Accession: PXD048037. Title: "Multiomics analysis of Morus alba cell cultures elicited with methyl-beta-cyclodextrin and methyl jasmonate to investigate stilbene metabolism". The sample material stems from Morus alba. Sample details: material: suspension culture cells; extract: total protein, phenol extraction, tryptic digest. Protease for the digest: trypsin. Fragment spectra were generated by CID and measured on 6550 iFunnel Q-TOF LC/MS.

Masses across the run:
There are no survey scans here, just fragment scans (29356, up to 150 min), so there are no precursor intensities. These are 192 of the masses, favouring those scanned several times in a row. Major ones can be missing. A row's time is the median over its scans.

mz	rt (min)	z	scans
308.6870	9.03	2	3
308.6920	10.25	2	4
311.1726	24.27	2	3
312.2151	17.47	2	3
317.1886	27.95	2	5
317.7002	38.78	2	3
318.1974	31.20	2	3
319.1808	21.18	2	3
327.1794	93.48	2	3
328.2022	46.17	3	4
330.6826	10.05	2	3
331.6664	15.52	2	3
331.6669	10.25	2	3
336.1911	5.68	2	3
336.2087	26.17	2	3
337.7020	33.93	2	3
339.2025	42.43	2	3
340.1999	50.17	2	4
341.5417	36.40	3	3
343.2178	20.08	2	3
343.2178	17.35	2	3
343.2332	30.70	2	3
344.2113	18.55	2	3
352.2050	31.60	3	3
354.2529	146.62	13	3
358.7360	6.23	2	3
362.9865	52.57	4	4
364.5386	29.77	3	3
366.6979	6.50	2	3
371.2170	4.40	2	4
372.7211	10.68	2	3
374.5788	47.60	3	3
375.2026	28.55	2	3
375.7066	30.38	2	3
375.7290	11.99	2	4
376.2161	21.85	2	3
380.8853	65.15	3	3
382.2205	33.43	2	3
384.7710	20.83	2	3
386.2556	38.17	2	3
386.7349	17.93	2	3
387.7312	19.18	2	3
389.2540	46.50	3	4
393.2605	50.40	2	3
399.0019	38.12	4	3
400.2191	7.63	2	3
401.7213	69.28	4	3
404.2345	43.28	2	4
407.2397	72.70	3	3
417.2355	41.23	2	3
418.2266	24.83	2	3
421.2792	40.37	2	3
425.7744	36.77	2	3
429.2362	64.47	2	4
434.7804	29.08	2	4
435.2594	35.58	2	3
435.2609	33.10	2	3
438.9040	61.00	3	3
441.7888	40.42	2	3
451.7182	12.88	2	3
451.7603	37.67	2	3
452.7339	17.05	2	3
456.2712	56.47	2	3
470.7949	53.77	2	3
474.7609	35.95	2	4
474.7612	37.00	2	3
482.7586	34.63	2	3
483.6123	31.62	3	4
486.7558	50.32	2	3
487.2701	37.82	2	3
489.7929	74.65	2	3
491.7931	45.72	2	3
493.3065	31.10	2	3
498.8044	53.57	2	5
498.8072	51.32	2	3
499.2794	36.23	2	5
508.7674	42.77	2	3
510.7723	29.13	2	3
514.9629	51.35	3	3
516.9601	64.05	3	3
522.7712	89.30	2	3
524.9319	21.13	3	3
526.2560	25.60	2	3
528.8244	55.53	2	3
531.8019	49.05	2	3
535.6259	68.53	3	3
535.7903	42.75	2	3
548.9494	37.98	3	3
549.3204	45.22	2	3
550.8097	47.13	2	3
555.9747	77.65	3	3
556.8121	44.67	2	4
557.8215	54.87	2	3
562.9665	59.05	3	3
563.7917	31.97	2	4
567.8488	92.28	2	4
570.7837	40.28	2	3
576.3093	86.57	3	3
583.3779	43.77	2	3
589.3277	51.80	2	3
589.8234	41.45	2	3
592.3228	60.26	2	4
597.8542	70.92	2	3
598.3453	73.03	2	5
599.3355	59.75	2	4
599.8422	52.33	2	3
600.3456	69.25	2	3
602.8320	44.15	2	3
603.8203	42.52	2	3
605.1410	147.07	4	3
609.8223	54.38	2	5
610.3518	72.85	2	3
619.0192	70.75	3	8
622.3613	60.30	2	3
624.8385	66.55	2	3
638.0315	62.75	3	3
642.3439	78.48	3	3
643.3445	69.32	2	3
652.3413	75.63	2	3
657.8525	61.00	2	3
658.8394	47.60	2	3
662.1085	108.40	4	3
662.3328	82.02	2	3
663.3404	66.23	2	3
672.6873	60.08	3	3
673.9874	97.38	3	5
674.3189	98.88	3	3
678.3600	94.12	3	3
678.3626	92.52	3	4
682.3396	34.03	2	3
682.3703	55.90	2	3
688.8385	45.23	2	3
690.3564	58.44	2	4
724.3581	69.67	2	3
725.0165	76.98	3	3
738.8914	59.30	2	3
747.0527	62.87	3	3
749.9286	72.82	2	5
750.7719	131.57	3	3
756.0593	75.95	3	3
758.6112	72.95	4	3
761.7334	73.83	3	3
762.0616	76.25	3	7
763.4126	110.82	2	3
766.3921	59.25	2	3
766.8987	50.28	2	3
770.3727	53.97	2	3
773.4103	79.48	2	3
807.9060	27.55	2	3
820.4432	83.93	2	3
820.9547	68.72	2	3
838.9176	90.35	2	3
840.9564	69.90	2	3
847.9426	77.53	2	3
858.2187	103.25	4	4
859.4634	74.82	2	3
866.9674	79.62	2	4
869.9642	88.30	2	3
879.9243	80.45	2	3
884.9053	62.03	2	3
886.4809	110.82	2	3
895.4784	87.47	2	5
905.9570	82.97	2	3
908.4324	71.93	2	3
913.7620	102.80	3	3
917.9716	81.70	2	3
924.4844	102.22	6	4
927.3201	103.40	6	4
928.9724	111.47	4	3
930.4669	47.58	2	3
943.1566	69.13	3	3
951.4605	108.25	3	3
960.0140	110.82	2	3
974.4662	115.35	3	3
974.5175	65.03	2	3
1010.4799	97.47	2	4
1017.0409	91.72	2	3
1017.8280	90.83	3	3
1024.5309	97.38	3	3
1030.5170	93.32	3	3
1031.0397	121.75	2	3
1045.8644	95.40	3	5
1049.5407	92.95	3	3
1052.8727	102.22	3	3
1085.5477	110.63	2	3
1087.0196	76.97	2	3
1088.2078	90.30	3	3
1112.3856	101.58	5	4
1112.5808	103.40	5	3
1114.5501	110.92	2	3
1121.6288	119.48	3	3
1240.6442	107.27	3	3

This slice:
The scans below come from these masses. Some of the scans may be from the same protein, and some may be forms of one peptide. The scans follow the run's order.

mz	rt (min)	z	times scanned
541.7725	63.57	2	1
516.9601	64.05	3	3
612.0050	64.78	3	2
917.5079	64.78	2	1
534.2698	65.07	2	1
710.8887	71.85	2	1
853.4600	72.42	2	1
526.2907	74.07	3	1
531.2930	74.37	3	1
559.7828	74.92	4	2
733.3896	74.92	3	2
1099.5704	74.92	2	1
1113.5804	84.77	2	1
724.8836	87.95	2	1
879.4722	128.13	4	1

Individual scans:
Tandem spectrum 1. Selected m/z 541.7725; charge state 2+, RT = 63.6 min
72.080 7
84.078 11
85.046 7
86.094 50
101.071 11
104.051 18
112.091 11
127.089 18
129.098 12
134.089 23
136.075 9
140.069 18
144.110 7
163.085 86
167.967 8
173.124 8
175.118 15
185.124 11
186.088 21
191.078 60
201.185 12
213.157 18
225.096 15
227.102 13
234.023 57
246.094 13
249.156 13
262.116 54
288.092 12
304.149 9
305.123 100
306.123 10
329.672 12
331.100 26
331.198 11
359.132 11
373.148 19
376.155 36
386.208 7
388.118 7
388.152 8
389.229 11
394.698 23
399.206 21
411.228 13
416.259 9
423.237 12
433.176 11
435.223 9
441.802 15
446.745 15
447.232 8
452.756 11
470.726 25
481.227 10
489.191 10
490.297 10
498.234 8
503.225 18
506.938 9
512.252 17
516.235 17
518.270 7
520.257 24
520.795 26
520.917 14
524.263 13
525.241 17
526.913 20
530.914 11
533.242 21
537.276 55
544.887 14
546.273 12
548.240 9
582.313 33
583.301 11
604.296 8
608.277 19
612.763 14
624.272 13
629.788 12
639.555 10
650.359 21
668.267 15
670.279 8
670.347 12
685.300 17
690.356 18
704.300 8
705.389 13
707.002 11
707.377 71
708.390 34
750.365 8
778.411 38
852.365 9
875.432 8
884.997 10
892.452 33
Matches:
- (carb)-FNAGLNFTR (prob. 90%)
Protein: Mitochondrial outer membrane protein porin of 36 kDa (L484_021090, W9R9M3, Morus notabilis)
Assigned peaks: immonium L/I 86.094; a1 163.085; y1 175.118; b1 191.078; b2-NH3 288.092; b2 305.123; b3-NH3 359.132; b3 376.155; y3 423.237; b4 433.176; a5 518.270; y4-NH3 520.257; y4 537.276; b5 546.273; y5 650.359; y6-NH3 690.356; y6 707.377; y7 778.411; y8-NH3 875.432; y8 892.452

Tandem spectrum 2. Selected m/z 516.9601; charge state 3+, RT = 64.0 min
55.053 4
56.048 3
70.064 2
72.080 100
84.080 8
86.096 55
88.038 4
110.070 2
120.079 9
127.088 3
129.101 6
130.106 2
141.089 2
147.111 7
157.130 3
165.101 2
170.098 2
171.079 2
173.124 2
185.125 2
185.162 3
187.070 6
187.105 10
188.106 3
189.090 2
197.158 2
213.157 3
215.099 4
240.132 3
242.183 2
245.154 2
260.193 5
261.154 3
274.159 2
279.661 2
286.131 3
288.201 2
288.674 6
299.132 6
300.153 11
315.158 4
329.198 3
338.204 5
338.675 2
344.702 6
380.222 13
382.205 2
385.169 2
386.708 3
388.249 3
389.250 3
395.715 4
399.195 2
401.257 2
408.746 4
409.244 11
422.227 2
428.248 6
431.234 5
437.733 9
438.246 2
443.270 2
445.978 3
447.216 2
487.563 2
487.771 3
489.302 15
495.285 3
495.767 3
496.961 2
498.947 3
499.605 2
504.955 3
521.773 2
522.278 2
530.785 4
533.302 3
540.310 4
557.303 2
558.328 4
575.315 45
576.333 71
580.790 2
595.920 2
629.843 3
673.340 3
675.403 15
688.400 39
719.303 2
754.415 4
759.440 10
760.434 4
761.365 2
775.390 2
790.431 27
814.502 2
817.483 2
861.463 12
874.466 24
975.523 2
Matches:
- KGELFLADVSTQLK (prob. 99%)
Protein: Mitochondrial outer membrane protein porin of 36 kDa (L484_021090, W9R9M3, Morus notabilis)
Assigned peaks: immonium V 72.080; immonium K-NH3 84.080; immonium L/I 86.096; immonium D 88.038; immonium F 120.079; y1-H2O 129.101; y1 147.111; internal GE 187.070; internal VS 187.105; y2-H2O 242.183; y4²⁺ 245.154; y2 260.193; y5-H2O²⁺ 279.661; y5²⁺ 288.674; internal GEL 300.153; y6-H2O²⁺ 329.198; y6²⁺ 338.204; b6²⁺ 344.702; b7²⁺ 380.222; y7-H2O²⁺ 386.708; y3 388.249; y7²⁺ 395.715; y8-H2O²⁺ 422.227; b4 428.248; y8²⁺ 431.234; b8²⁺ 437.733; y9²⁺ 487.771; y4 489.302; b10-H2O²⁺ 521.773; b10-NH3²⁺ 522.278; b10²⁺ 530.785; b5-H2O 557.303; y5-H2O 558.328; b5 575.315; y5 576.333; y6 675.403; b6 688.400; b7 759.440; y7 790.431; y8 861.463; b8 874.466

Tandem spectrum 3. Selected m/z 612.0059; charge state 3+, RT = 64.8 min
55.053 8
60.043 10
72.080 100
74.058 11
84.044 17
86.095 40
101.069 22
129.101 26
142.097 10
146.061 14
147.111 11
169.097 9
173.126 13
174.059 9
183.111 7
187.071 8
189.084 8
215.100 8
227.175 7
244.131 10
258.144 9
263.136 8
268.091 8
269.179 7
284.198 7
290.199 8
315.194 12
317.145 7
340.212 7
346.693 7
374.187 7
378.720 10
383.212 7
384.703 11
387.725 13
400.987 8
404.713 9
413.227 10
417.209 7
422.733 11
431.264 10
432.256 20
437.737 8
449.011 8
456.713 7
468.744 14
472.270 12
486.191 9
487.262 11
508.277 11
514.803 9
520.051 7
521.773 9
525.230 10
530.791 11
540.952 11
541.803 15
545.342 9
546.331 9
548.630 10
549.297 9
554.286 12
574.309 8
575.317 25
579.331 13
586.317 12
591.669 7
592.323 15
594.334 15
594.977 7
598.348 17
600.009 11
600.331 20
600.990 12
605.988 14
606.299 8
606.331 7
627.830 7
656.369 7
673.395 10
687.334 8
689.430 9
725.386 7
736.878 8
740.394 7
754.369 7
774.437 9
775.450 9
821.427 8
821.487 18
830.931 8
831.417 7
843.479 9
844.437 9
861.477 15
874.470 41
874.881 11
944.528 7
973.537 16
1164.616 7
Compared with scan 2, this peptide measures about 285.14 Da heavier. The peaks in common include that scan's b5, b8, b8²⁺, b10²⁺ and y1. Shifted by that mass, divided by the ion's charge: scan 2's b6 to 973.537 (b9 here), y2 to 545.342 (y4 here), y3 to 673.395 (y5 here), y4 to 774.437 (y6 here), y4²⁺ to 387.725 (y6²⁺ here).
Matches:
- KGELFLADVSTQLK(carb)NK (prob. 85%)
- something unlisted (prob. 15%)
Protein: Mitochondrial outer membrane protein porin of 36 kDa (L484_021090, W9R9M3, Morus notabilis)
Assigned peaks: immonium V 72.080; immonium E-H2O 84.044; immonium L/I 86.095; y1-H2O 129.101; y1 147.111; b2-NH3 169.097; y2-NH3 244.131; internal STQ 317.145; y6-H2O²⁺ 378.720; y6²⁺ 387.725; y7-NH3²⁺ 422.733; y3 432.256; b8²⁺ 437.737; y8-NH3²⁺ 472.270; b10-H2O²⁺ 521.773; b10²⁺ 530.791; y4 545.342; b5 575.317; precursor-NH3³⁺ 606.331; y5-NH3 656.369; y5 673.395; y6 774.437; y7-H2O 843.479; y7-NH3 844.437; y7 861.477; b8 874.470; b9 973.537

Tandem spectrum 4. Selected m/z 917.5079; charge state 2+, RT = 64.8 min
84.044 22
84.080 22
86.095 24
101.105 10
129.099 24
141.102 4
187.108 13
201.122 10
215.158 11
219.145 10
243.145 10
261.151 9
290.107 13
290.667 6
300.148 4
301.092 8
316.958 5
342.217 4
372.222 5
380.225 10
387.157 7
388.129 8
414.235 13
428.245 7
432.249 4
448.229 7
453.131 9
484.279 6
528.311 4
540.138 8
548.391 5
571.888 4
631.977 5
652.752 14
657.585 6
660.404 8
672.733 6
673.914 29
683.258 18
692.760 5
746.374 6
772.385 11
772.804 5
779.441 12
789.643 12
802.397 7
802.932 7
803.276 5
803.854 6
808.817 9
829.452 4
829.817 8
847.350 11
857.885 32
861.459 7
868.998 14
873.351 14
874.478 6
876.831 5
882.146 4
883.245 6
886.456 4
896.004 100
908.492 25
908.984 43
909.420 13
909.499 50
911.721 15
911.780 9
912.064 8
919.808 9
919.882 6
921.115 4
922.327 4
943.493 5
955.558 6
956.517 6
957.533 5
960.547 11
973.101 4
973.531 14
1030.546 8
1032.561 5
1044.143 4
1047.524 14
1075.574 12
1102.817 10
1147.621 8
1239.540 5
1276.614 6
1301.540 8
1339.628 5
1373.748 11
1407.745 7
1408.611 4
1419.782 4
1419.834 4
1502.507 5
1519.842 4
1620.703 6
Matches:
- KGELFLADVSTQLK(carb)NK (prob. 35%)
- something unlisted (prob. 65%)
Protein: Mitochondrial outer membrane protein porin of 36 kDa (L484_021090, W9R9M3, Morus notabilis), if the peptide is right
Assigned peaks: immonium E-H2O 84.044; immonium K-NH3 84.080; immonium L/I 86.095; y2-H2O 243.145; y2 261.151; b4 428.245; y3 432.249; y4-NH3 528.311; b8 874.478; precursor-H2O²⁺ 908.492; precursor-NH3²⁺ 908.984; b9-NH3 956.517; y8 960.547; b9 973.531; y9 1075.574; y13 1519.842

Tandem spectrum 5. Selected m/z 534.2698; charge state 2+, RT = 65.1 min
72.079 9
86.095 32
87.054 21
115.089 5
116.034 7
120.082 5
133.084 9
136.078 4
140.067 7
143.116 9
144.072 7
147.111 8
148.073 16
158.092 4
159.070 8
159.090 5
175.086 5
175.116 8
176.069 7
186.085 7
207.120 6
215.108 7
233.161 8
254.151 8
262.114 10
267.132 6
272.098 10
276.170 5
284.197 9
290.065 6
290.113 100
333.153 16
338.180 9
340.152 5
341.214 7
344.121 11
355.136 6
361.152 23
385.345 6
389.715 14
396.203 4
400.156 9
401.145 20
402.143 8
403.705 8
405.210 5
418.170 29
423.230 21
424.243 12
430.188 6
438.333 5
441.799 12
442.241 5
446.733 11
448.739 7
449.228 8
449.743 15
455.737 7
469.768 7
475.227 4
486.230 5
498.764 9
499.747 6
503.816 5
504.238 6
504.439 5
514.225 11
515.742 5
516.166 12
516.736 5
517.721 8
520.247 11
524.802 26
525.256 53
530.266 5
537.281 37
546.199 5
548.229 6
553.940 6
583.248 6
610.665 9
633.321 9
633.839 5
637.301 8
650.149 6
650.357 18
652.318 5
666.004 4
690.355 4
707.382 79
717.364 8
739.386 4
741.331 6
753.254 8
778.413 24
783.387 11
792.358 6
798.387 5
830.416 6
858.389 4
Relative to scan 1, the neutral mass is about 15.01 Da lighter. Recurring here: scan 1's y1, y3, y4, y5, y6 and y7. Shifted by that mass: that scan's b1 to 176.069, b2 to 290.113, b3 to 361.152, b4 to 418.170.
Matches:
- (fo)-FNAGLNFTR (prob. 90%)
Protein: Mitochondrial outer membrane protein porin of 36 kDa (L484_021090, W9R9M3, Morus notabilis)
Assigned peaks: immonium L/I 86.095; immonium N 87.054; immonium F 120.082; a1 148.073; y1-NH3 158.092; y1 175.116; b1 176.069; internal NA 186.085; a2 262.114; b2-H2O 272.098; y2 276.170; b2 290.113; a3 333.153; b3-NH3 344.121; b3 361.152; y7²⁺ 389.715; b4-H2O 400.156; b4-NH3 401.145; b4 418.170; y3 423.230; y8²⁺ 446.733; b5-NH3 514.225; y4-NH3 520.247; precursor-H2O²⁺ 525.256; y4 537.281; y5-NH3 633.321; y5 650.357; y6-NH3 690.355; y6 707.382; y7 778.413; b7 792.358

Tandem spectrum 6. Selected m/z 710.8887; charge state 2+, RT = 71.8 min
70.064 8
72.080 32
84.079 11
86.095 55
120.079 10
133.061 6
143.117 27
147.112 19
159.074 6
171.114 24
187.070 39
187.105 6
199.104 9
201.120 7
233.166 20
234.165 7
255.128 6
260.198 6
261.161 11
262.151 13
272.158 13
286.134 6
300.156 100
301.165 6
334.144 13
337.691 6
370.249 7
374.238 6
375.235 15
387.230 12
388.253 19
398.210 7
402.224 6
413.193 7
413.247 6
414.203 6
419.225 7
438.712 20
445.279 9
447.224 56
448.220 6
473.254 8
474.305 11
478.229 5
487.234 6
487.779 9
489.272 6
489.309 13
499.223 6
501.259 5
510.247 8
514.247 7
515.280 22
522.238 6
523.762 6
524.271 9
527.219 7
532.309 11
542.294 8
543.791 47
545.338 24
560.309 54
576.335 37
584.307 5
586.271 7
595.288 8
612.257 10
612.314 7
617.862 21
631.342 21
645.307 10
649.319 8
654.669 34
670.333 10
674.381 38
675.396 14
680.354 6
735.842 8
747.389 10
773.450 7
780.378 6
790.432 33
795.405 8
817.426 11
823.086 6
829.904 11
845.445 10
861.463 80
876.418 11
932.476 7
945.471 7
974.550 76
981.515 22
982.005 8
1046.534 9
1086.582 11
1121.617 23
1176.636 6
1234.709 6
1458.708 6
Relative to scan 2, the neutral mass is about 128.10 Da lighter. Shared peaks include that scan's y2, y3, y4, y5, y6, y7, y8 and y9²⁺. Shifted by that mass: that scan's b4 to 300.156 (b3 here), b5 to 447.224 (b4 here), b6 to 560.309 (b5 here), b7 to 631.342 (b6 here).
Matches:
- GELFLADVSTQLK (prob. 99%)
Protein: Mitochondrial outer membrane protein porin of 36 kDa (L484_021090, W9R9M3, Morus notabilis)
Assigned peaks: immonium V 72.080; immonium K-NH3 84.079; immonium L/I 86.095; immonium F 120.079; y1 147.112; a2 159.074; b2 187.070; internal LF-CO 233.166; y2 260.198; internal LF 261.161; a3 272.158; b3 300.156; y3 388.253; internal LFLA 445.279; b4 447.224; y9²⁺ 487.779; y4 489.309; a5 532.309; b5-H2O 542.294; b5 560.309; y5 576.335; y11²⁺ 617.862; b6 631.342; y6 675.396; y7 790.432; b8 845.445; y8 861.463; b9 932.476; y9 974.550; y10 1121.617; y11 1234.709
Probably mixed in: VAPTYHLYTPSEVEAVISR, charge 3, m/z 711.38; its peaks: b2 171.114; y2 262.151; y3 375.235; y4 474.305; y5 545.338; y6 674.381; y7 773.450; b9 1046.534; y10 1086.582

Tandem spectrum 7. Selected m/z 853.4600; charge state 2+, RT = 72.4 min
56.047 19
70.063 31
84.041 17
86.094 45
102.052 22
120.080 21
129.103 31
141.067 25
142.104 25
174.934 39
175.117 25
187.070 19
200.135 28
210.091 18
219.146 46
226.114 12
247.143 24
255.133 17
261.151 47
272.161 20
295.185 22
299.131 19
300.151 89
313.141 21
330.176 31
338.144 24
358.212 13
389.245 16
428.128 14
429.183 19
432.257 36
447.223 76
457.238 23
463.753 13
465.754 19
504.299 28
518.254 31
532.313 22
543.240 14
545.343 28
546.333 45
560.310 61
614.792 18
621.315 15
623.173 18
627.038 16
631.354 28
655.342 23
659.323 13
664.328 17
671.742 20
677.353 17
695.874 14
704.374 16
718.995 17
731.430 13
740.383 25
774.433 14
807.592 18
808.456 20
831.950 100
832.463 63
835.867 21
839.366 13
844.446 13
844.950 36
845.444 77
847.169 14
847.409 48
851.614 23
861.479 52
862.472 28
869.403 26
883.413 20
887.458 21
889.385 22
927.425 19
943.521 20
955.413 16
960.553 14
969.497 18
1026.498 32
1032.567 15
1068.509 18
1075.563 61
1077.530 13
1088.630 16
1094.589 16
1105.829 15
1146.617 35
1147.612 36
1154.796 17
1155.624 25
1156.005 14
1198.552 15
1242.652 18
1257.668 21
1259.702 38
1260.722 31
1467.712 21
Relative to scan 3, this peptide measures about 128.09 Da lighter. The peaks in common include scan 3's y3, y4, y6 and y7. Moved by the same mass: that scan's b5 to 447.223 (b4 here), b9 to 845.444 (b8 here).
Matches:
- GELFLADVSTQLK(carb)NK (prob. 90%)
Protein: Mitochondrial outer membrane protein porin of 36 kDa (L484_021090, W9R9M3, Morus notabilis)
Assigned peaks: immonium L/I 86.094; immonium F 120.080; y1-H2O 129.103; b2 187.070; y2 261.151; a3 272.161; b3 300.151; y3 432.257; b4 447.223; a5 532.313; y4 545.343; b5 560.310; b6 631.354; y6 774.433; precursor-H2O²⁺ 844.446; precursor-NH3²⁺ 844.950; b8 845.444; y7 861.479; y8-NH3 943.521; y8 960.553; y9 1075.563; y10 1146.617; y10+i 1147.612; y11-NH3 1242.652; y11 1259.702

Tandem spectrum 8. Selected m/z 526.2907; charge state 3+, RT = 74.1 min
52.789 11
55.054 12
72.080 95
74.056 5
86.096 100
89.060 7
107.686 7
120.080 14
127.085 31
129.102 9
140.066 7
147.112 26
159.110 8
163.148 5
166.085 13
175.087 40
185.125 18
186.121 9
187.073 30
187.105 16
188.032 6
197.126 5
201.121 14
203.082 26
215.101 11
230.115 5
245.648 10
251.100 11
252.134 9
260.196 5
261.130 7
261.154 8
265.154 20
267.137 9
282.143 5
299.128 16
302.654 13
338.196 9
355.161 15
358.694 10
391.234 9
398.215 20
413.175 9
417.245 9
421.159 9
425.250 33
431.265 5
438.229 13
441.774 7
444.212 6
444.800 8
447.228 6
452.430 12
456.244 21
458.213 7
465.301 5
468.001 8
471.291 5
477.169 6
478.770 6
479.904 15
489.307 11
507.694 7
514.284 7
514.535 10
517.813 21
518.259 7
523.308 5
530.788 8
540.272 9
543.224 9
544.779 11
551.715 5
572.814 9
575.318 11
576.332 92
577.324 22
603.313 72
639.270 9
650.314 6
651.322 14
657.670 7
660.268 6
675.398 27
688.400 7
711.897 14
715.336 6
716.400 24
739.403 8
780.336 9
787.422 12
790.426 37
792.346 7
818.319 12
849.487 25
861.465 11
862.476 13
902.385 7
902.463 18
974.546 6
Matches:
- (fo)-KGELFLADVSTQLK (prob. 45%)
- something unlisted (prob. 55%)
Protein: Mitochondrial outer membrane protein porin of 36 kDa (L484_021090, W9R9M3, Morus notabilis), if the peptide is right
Assigned peaks: immonium V 72.080; immonium L/I 86.096; immonium F 120.080; a1 129.102; y1 147.112; internal VS-CO 159.110; a2 186.121; internal VS 187.105; internal DV 215.101; y2 260.196; b6²⁺ 358.694; b4-H2O 438.229; b4 456.244; y4-H2O 471.291; y9-H2O²⁺ 478.770; y4 489.307; b10²⁺ 544.779; a5 575.318; y5 576.332; b5 603.313; y6 675.398; a6 688.400; b6 716.400; b7 787.422; y7 790.426; y8 861.465; b8 902.463; y9 974.546

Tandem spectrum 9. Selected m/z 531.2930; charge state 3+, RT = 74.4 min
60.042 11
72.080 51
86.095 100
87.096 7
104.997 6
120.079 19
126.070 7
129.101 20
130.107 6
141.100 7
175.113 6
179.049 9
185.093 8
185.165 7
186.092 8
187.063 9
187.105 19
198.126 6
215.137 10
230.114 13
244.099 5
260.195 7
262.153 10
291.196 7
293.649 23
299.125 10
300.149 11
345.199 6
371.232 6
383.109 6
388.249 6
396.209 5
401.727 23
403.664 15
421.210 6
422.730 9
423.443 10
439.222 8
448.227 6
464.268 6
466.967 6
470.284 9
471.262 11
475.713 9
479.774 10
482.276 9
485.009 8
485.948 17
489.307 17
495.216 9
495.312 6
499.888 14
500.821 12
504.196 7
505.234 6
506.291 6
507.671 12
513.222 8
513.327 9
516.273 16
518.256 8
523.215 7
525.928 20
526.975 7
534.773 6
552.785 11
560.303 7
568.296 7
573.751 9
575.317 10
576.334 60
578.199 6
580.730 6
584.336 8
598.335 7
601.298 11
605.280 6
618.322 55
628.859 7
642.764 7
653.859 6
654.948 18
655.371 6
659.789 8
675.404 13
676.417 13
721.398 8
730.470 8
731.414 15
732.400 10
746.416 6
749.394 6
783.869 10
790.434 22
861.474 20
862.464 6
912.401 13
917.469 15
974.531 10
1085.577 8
Matches:
- (carb)-KGELFLADVSTQLK (prob. 35%)
- K(carb)GELFLADVSTQLK (prob. 25%)
- something unlisted (prob. 40%)
These differ only in where the modification sits.
Protein: Mitochondrial outer membrane protein porin of 36 kDa (L484_021090, W9R9M3, Morus notabilis), if the peptide is right
Assigned peaks (best match): immonium V 72.080; immonium L/I 86.095; immonium F 120.079; y1-H2O 129.101; y2 260.195; y3-NH3 371.232; y3 388.249; b7²⁺ 401.727; y8-NH3²⁺ 422.730; b4 471.262; y4 489.307; y5 576.334; b5-NH3 601.298; b5 618.322; y6 675.404; b6 731.414; y7 790.434; y8 861.474; b8 917.469; b10-H2O 1085.577

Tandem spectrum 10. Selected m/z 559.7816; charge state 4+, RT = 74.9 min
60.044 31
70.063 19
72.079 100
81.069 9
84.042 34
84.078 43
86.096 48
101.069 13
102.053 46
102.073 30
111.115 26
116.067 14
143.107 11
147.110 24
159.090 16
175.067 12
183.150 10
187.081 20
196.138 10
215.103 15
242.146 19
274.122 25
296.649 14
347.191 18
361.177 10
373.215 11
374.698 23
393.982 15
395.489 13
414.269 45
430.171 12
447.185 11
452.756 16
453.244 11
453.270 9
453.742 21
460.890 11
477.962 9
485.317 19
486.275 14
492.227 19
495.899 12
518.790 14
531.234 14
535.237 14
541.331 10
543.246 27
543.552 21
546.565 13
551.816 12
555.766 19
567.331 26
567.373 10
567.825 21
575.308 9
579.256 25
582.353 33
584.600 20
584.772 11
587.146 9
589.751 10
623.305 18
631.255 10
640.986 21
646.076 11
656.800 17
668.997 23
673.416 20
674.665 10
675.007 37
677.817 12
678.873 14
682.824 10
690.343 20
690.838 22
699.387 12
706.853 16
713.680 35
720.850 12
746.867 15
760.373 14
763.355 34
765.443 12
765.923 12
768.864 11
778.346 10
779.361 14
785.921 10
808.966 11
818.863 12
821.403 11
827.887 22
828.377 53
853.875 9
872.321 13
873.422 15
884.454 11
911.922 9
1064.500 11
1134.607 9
Matches:
- VDTNSNLLTTITVDEPAPGLK with a calcium ion in place of two protons (+37.947 Da); the site is not settled (prob. 40%)
- something unlisted (prob. 60%)
Protein: Mitochondrial outer membrane protein porin of 36 kDa (L484_021090, W9R9M3, Morus notabilis), if the peptide is right
Assigned peaks: immonium S 60.044; immonium P 70.063; immonium V 72.079; immonium L/I 86.096; immonium E 102.053; y1 147.110; b2 215.103; y4 414.269; y5 485.317; y6 582.353; y13²⁺ 690.343; y14²⁺ 746.867; y10 1064.500

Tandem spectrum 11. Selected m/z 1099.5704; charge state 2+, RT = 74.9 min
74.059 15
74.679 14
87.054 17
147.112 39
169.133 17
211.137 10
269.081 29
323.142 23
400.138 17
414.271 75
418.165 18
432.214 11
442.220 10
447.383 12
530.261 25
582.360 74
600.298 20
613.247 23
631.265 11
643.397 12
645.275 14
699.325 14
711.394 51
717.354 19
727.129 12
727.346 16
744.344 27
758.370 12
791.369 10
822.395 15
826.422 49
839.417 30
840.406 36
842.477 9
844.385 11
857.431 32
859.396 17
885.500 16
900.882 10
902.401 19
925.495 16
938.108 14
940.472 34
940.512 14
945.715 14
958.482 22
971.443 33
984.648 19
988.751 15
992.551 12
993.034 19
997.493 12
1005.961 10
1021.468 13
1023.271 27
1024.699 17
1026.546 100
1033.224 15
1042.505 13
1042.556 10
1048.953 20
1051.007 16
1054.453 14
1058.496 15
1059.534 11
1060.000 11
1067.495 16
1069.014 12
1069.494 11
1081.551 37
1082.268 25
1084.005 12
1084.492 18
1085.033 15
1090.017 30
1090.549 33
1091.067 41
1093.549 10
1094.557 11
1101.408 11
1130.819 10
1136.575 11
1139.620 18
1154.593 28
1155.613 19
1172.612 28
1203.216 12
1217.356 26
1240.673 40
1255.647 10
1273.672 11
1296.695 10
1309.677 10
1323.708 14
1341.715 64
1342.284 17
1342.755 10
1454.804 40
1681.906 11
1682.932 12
Matches:
- VDTNSNLLTTITVDEPAPGLK (prob. 90%)
Protein: Mitochondrial outer membrane protein porin of 36 kDa (L484_021090, W9R9M3, Morus notabilis)
Assigned peaks: immonium T 74.059; immonium N 87.054; y1 147.112; y4 414.271; y6 582.360; b6-H2O 613.247; b6 631.265; y7 711.394; b7 744.344; y8 826.422; b8-H2O 839.417; b8-NH3 840.406; b8 857.431; y9 925.495; b9-H2O 940.472; b9 958.482; y19²⁺ 992.551; y10 1026.546; b10-NH3 1042.505; b10 1059.534; precursor-NH3²⁺ 1091.067; y11 1139.620; b11-H2O 1154.593; b11 1172.612; y12 1240.673; b12-H2O 1255.647; b12 1273.672; y13-H2O 1323.708; y13 1341.715; y14 1454.804; y16 1681.906

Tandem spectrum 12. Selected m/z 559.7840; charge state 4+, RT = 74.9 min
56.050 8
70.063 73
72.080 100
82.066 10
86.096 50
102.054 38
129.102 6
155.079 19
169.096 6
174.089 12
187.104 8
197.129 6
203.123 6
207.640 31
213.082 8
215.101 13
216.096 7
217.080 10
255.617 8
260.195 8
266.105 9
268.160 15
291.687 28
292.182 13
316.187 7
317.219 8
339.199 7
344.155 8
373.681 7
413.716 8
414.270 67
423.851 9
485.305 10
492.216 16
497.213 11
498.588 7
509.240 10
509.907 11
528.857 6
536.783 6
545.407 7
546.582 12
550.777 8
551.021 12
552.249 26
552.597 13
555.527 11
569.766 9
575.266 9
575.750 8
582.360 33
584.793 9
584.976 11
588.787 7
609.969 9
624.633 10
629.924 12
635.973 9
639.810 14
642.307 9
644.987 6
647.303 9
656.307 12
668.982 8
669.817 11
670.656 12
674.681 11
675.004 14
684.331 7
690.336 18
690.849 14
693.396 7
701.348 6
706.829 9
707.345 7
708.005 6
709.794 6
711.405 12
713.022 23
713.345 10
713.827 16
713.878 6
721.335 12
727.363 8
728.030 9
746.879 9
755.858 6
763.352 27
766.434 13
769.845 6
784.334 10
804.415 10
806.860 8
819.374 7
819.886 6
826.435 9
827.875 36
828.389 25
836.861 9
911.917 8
Matches: unknown

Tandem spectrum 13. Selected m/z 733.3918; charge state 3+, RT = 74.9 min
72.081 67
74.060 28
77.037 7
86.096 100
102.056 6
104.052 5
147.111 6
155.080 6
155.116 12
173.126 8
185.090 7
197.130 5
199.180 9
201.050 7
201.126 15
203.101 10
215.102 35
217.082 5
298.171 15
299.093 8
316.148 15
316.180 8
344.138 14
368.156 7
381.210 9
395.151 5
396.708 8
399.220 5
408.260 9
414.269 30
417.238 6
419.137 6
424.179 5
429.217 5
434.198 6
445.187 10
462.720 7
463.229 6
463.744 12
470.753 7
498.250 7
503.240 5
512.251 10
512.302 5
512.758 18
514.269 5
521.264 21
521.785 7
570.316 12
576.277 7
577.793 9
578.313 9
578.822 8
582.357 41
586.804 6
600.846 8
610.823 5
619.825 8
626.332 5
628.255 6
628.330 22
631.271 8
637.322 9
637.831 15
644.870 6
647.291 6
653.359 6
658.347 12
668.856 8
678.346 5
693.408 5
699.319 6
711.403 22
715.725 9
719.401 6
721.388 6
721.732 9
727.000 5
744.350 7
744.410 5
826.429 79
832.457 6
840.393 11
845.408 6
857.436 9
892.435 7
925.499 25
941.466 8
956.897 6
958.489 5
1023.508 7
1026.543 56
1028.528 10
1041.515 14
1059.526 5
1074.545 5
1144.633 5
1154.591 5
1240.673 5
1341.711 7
Same neutral mass as scan 11, at another charge and at about the same time. The peaks in common include that scan's y4, y6, y7, y8, y9, y10, y12 and y13.
Matches:
- VDTNSNLLTTITVDEPAPGLK (prob. 99%)
Protein: Mitochondrial outer membrane protein porin of 36 kDa (L484_021090, W9R9M3, Morus notabilis)
Assigned peaks: immonium V 72.081; y1²⁺ 74.060; immonium L/I 86.096; y1 147.111; internal PG 155.080; internal TT-H2O 185.090; internal TT 203.101; b2 215.102; internal DT 217.082; b3 316.148; y4 414.269; y11²⁺ 570.316; y6 582.357; b6 631.271; y7 711.403; y14-NH3²⁺ 719.401; b7 744.350; y8 826.429; y16-H2O²⁺ 832.457; b8 857.436; y9 925.499; b9-NH3 941.466; b9 958.489; y10 1026.543; b10-H2O 1041.515; b10 1059.526; b11-H2O 1154.591; y12 1240.673; y13 1341.711

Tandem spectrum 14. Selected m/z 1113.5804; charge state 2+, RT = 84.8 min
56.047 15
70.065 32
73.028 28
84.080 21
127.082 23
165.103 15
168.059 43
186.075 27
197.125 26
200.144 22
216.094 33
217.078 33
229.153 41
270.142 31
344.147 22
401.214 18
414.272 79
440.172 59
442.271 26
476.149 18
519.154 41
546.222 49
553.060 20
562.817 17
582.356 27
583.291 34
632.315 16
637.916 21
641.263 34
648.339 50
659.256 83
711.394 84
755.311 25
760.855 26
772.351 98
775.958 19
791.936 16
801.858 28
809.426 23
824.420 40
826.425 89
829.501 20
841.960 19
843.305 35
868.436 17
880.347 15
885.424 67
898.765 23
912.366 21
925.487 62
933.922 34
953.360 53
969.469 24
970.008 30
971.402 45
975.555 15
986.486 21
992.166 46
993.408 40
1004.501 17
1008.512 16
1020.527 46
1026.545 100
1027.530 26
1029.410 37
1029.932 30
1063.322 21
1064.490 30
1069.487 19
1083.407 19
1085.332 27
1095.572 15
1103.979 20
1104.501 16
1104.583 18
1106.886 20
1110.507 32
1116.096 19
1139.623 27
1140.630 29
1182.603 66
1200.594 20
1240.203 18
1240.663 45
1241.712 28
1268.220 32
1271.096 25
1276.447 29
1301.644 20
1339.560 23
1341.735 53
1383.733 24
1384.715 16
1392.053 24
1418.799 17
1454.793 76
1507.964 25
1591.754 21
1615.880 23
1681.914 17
Against scan 13, the neutral mass is about 27.99 Da heavier. Shared peaks include scan 13's y4, y6, y7, y8, y9, y10, y12 and y13. Moved by the same mass: that scan's b3 to 344.147, b6 to 659.256, b7 to 772.351, b8 to 885.424, b9 to 986.486.
Matches:
- (fo)-VDTNSNLLTTITVDEPAPGLK (prob. 55%)
- VDT(fo)NSNLLTTITVDEPAPGLK (prob. 20%)
- something unlisted (prob. 25%)
These differ only in where the modification sits.
Protein: Mitochondrial outer membrane protein porin of 36 kDa (L484_021090, W9R9M3, Morus notabilis), if the peptide is right
Assigned peaks (best match): immonium P 70.065; immonium K-NH3 84.080; b3 344.147; y4 414.272; b4-H2O 440.172; y6 582.356; b6-H2O 641.263; b6 659.256; y7 711.394; b7-NH3 755.311; b7 772.351; y8 826.425; b8 885.424; y9 925.487; b9-NH3 969.469; b9 986.486; y10-H2O 1008.512; y10 1026.545; b10-H2O 1069.487; precursor-H2O²⁺ 1104.583; y11 1139.623; y11+i 1140.630; b11-H2O 1182.603; b11 1200.594; y12 1240.663; b12 1301.644; y13 1341.735; y14 1454.793; y16 1681.914

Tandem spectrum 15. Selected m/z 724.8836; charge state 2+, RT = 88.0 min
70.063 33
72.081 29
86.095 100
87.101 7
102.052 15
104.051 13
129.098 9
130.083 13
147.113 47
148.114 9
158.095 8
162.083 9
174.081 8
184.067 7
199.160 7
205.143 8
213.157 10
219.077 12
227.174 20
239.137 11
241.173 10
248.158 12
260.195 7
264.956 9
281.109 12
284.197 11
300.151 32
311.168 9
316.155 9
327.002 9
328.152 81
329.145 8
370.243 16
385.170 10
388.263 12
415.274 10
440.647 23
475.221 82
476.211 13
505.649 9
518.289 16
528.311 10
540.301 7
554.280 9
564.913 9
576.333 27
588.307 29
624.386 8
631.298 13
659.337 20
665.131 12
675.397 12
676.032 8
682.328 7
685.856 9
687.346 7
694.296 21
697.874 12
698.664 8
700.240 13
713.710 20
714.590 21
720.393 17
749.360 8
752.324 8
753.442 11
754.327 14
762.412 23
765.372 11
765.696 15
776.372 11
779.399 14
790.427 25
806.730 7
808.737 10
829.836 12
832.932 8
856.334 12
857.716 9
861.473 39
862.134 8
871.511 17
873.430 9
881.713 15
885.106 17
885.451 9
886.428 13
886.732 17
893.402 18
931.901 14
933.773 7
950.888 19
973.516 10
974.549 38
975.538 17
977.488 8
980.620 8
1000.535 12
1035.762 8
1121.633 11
Compared with scan 6, the neutral mass is about 27.99 Da heavier. Shared peaks include scan 6's y2, y3, y5, y6, y7, y8, y9 and y10. Shifted by that mass: that scan's b3 to 328.152, b4 to 475.221, b5 to 588.307, b6 to 659.337, b8 to 873.430.
Matches:
- (fo)-GELFLADVSTQLK (prob. 90%)
Protein: Mitochondrial outer membrane protein porin of 36 kDa (L484_021090, W9R9M3, Morus notabilis)
Assigned peaks: immonium V 72.081; immonium L/I 86.095; y1 147.113; y2 260.195; a3 300.151; b3 328.152; y3-H2O 370.243; y3 388.263; b4 475.221; y5 576.333; b5 588.307; b6 659.337; y6 675.397; y7 790.427; y8 861.473; b8 873.430; y9 974.549; y10 1121.633

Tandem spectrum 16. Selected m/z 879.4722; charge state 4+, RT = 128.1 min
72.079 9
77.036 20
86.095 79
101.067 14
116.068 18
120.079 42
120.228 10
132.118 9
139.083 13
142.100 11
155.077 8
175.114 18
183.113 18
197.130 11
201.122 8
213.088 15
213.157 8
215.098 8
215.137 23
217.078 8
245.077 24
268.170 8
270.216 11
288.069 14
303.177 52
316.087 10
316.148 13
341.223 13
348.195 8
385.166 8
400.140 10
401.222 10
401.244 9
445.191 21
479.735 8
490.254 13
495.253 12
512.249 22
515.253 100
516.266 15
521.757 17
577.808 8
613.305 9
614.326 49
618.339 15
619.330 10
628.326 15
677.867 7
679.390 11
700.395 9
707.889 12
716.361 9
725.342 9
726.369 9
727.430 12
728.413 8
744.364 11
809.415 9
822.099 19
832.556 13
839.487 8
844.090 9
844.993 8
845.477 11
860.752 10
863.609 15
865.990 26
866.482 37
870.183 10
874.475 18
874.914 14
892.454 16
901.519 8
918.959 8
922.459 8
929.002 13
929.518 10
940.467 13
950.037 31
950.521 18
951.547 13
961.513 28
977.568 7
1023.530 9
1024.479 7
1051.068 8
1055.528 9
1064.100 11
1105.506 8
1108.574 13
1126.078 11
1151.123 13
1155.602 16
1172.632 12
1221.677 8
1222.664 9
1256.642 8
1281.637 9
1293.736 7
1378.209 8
Matches:
- VDTNSNLLTTITVDEPAPGLK(carb)AIFSFIVPDQR (prob. 40%)
- something unlisted (prob. 60%)
Protein: Mitochondrial outer membrane protein porin of 36 kDa (L484_021090, W9R9M3, Morus notabilis), if the peptide is right
Assigned peaks: immonium V 72.079; immonium L/I 86.095; immonium F 120.079; y2 303.177; b3 316.148; internal IFS 348.195; internal TVDE 445.191; y4 515.253; y5 614.326; a7 716.361; b7 744.364; y15²⁺ 865.990; y7 874.475; y16²⁺ 901.519; b9-H2O 940.467; y17²⁺ 950.037; y8 961.513; y9 1108.574; b11-NH3 1155.602; b11 1172.632; y10 1221.677; b12-NH3 1256.642

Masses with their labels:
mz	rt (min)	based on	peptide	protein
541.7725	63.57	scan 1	(carb)-FNAGLNFTR	Mitochondrial outer membrane protein porin of 36 kDa (W9R9M3)
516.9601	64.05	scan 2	KGELFLADVSTQLK	Mitochondrial outer membrane protein porin of 36 kDa (W9R9M3)
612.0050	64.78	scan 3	KGELFLADVSTQLK(carb)NK	Mitochondrial outer membrane protein porin of 36 kDa (W9R9M3)
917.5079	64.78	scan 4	KGELFLADVSTQLK(carb)NK (only a guess)	Mitochondrial outer membrane protein porin of 36 kDa (W9R9M3), if the peptide is right
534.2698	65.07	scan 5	(fo)-FNAGLNFTR	Mitochondrial outer membrane protein porin of 36 kDa (W9R9M3)
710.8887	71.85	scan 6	GELFLADVSTQLK	Mitochondrial outer membrane protein porin of 36 kDa (W9R9M3)
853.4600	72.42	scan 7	GELFLADVSTQLK(carb)NK	Mitochondrial outer membrane protein porin of 36 kDa (W9R9M3)
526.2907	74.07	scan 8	(fo)-KGELFLADVSTQLK (only a guess)	Mitochondrial outer membrane protein porin of 36 kDa (W9R9M3), if the peptide is right
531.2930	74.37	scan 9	(carb)-KGELFLADVSTQLK (only a guess)	Mitochondrial outer membrane protein porin of 36 kDa (W9R9M3), if the peptide is right
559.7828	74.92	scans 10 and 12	VDTNSNLLTTITVDEPAPGLK, carrying a calcium ion in place of two protons (+37.947 Da) at an undetermined site (only a guess)	Mitochondrial outer membrane protein porin of 36 kDa (W9R9M3), if the peptide is right
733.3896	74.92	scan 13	VDTNSNLLTTITVDEPAPGLK	Mitochondrial outer membrane protein porin of 36 kDa (W9R9M3)
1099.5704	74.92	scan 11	VDTNSNLLTTITVDEPAPGLK	Mitochondrial outer membrane protein porin of 36 kDa (W9R9M3)
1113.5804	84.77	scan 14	(fo)-VDTNSNLLTTITVDEPAPGLK (uncertain)	Mitochondrial outer membrane protein porin of 36 kDa (W9R9M3), if the peptide is right
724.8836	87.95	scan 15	(fo)-GELFLADVSTQLK	Mitochondrial outer membrane protein porin of 36 kDa (W9R9M3)
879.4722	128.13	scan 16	VDTNSNLLTTITVDEPAPGLK(carb)AIFSFIVPDQR (only a guess)	Mitochondrial outer membrane protein porin of 36 kDa (W9R9M3), if the peptide is right

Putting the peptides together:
- Scans 1, 2, 3, 5, 6, 7, 11, 13 and 15: 6 peptides of Mitochondrial outer membrane protein porin of 36 kDa (L484_021090, W9R9M3, Morus notabilis). These scans cover residues 48-63, 71-91 and 158-166 of its 276 residues. Scans 4, 8, 9, 10, 14 and 16 may belong here too.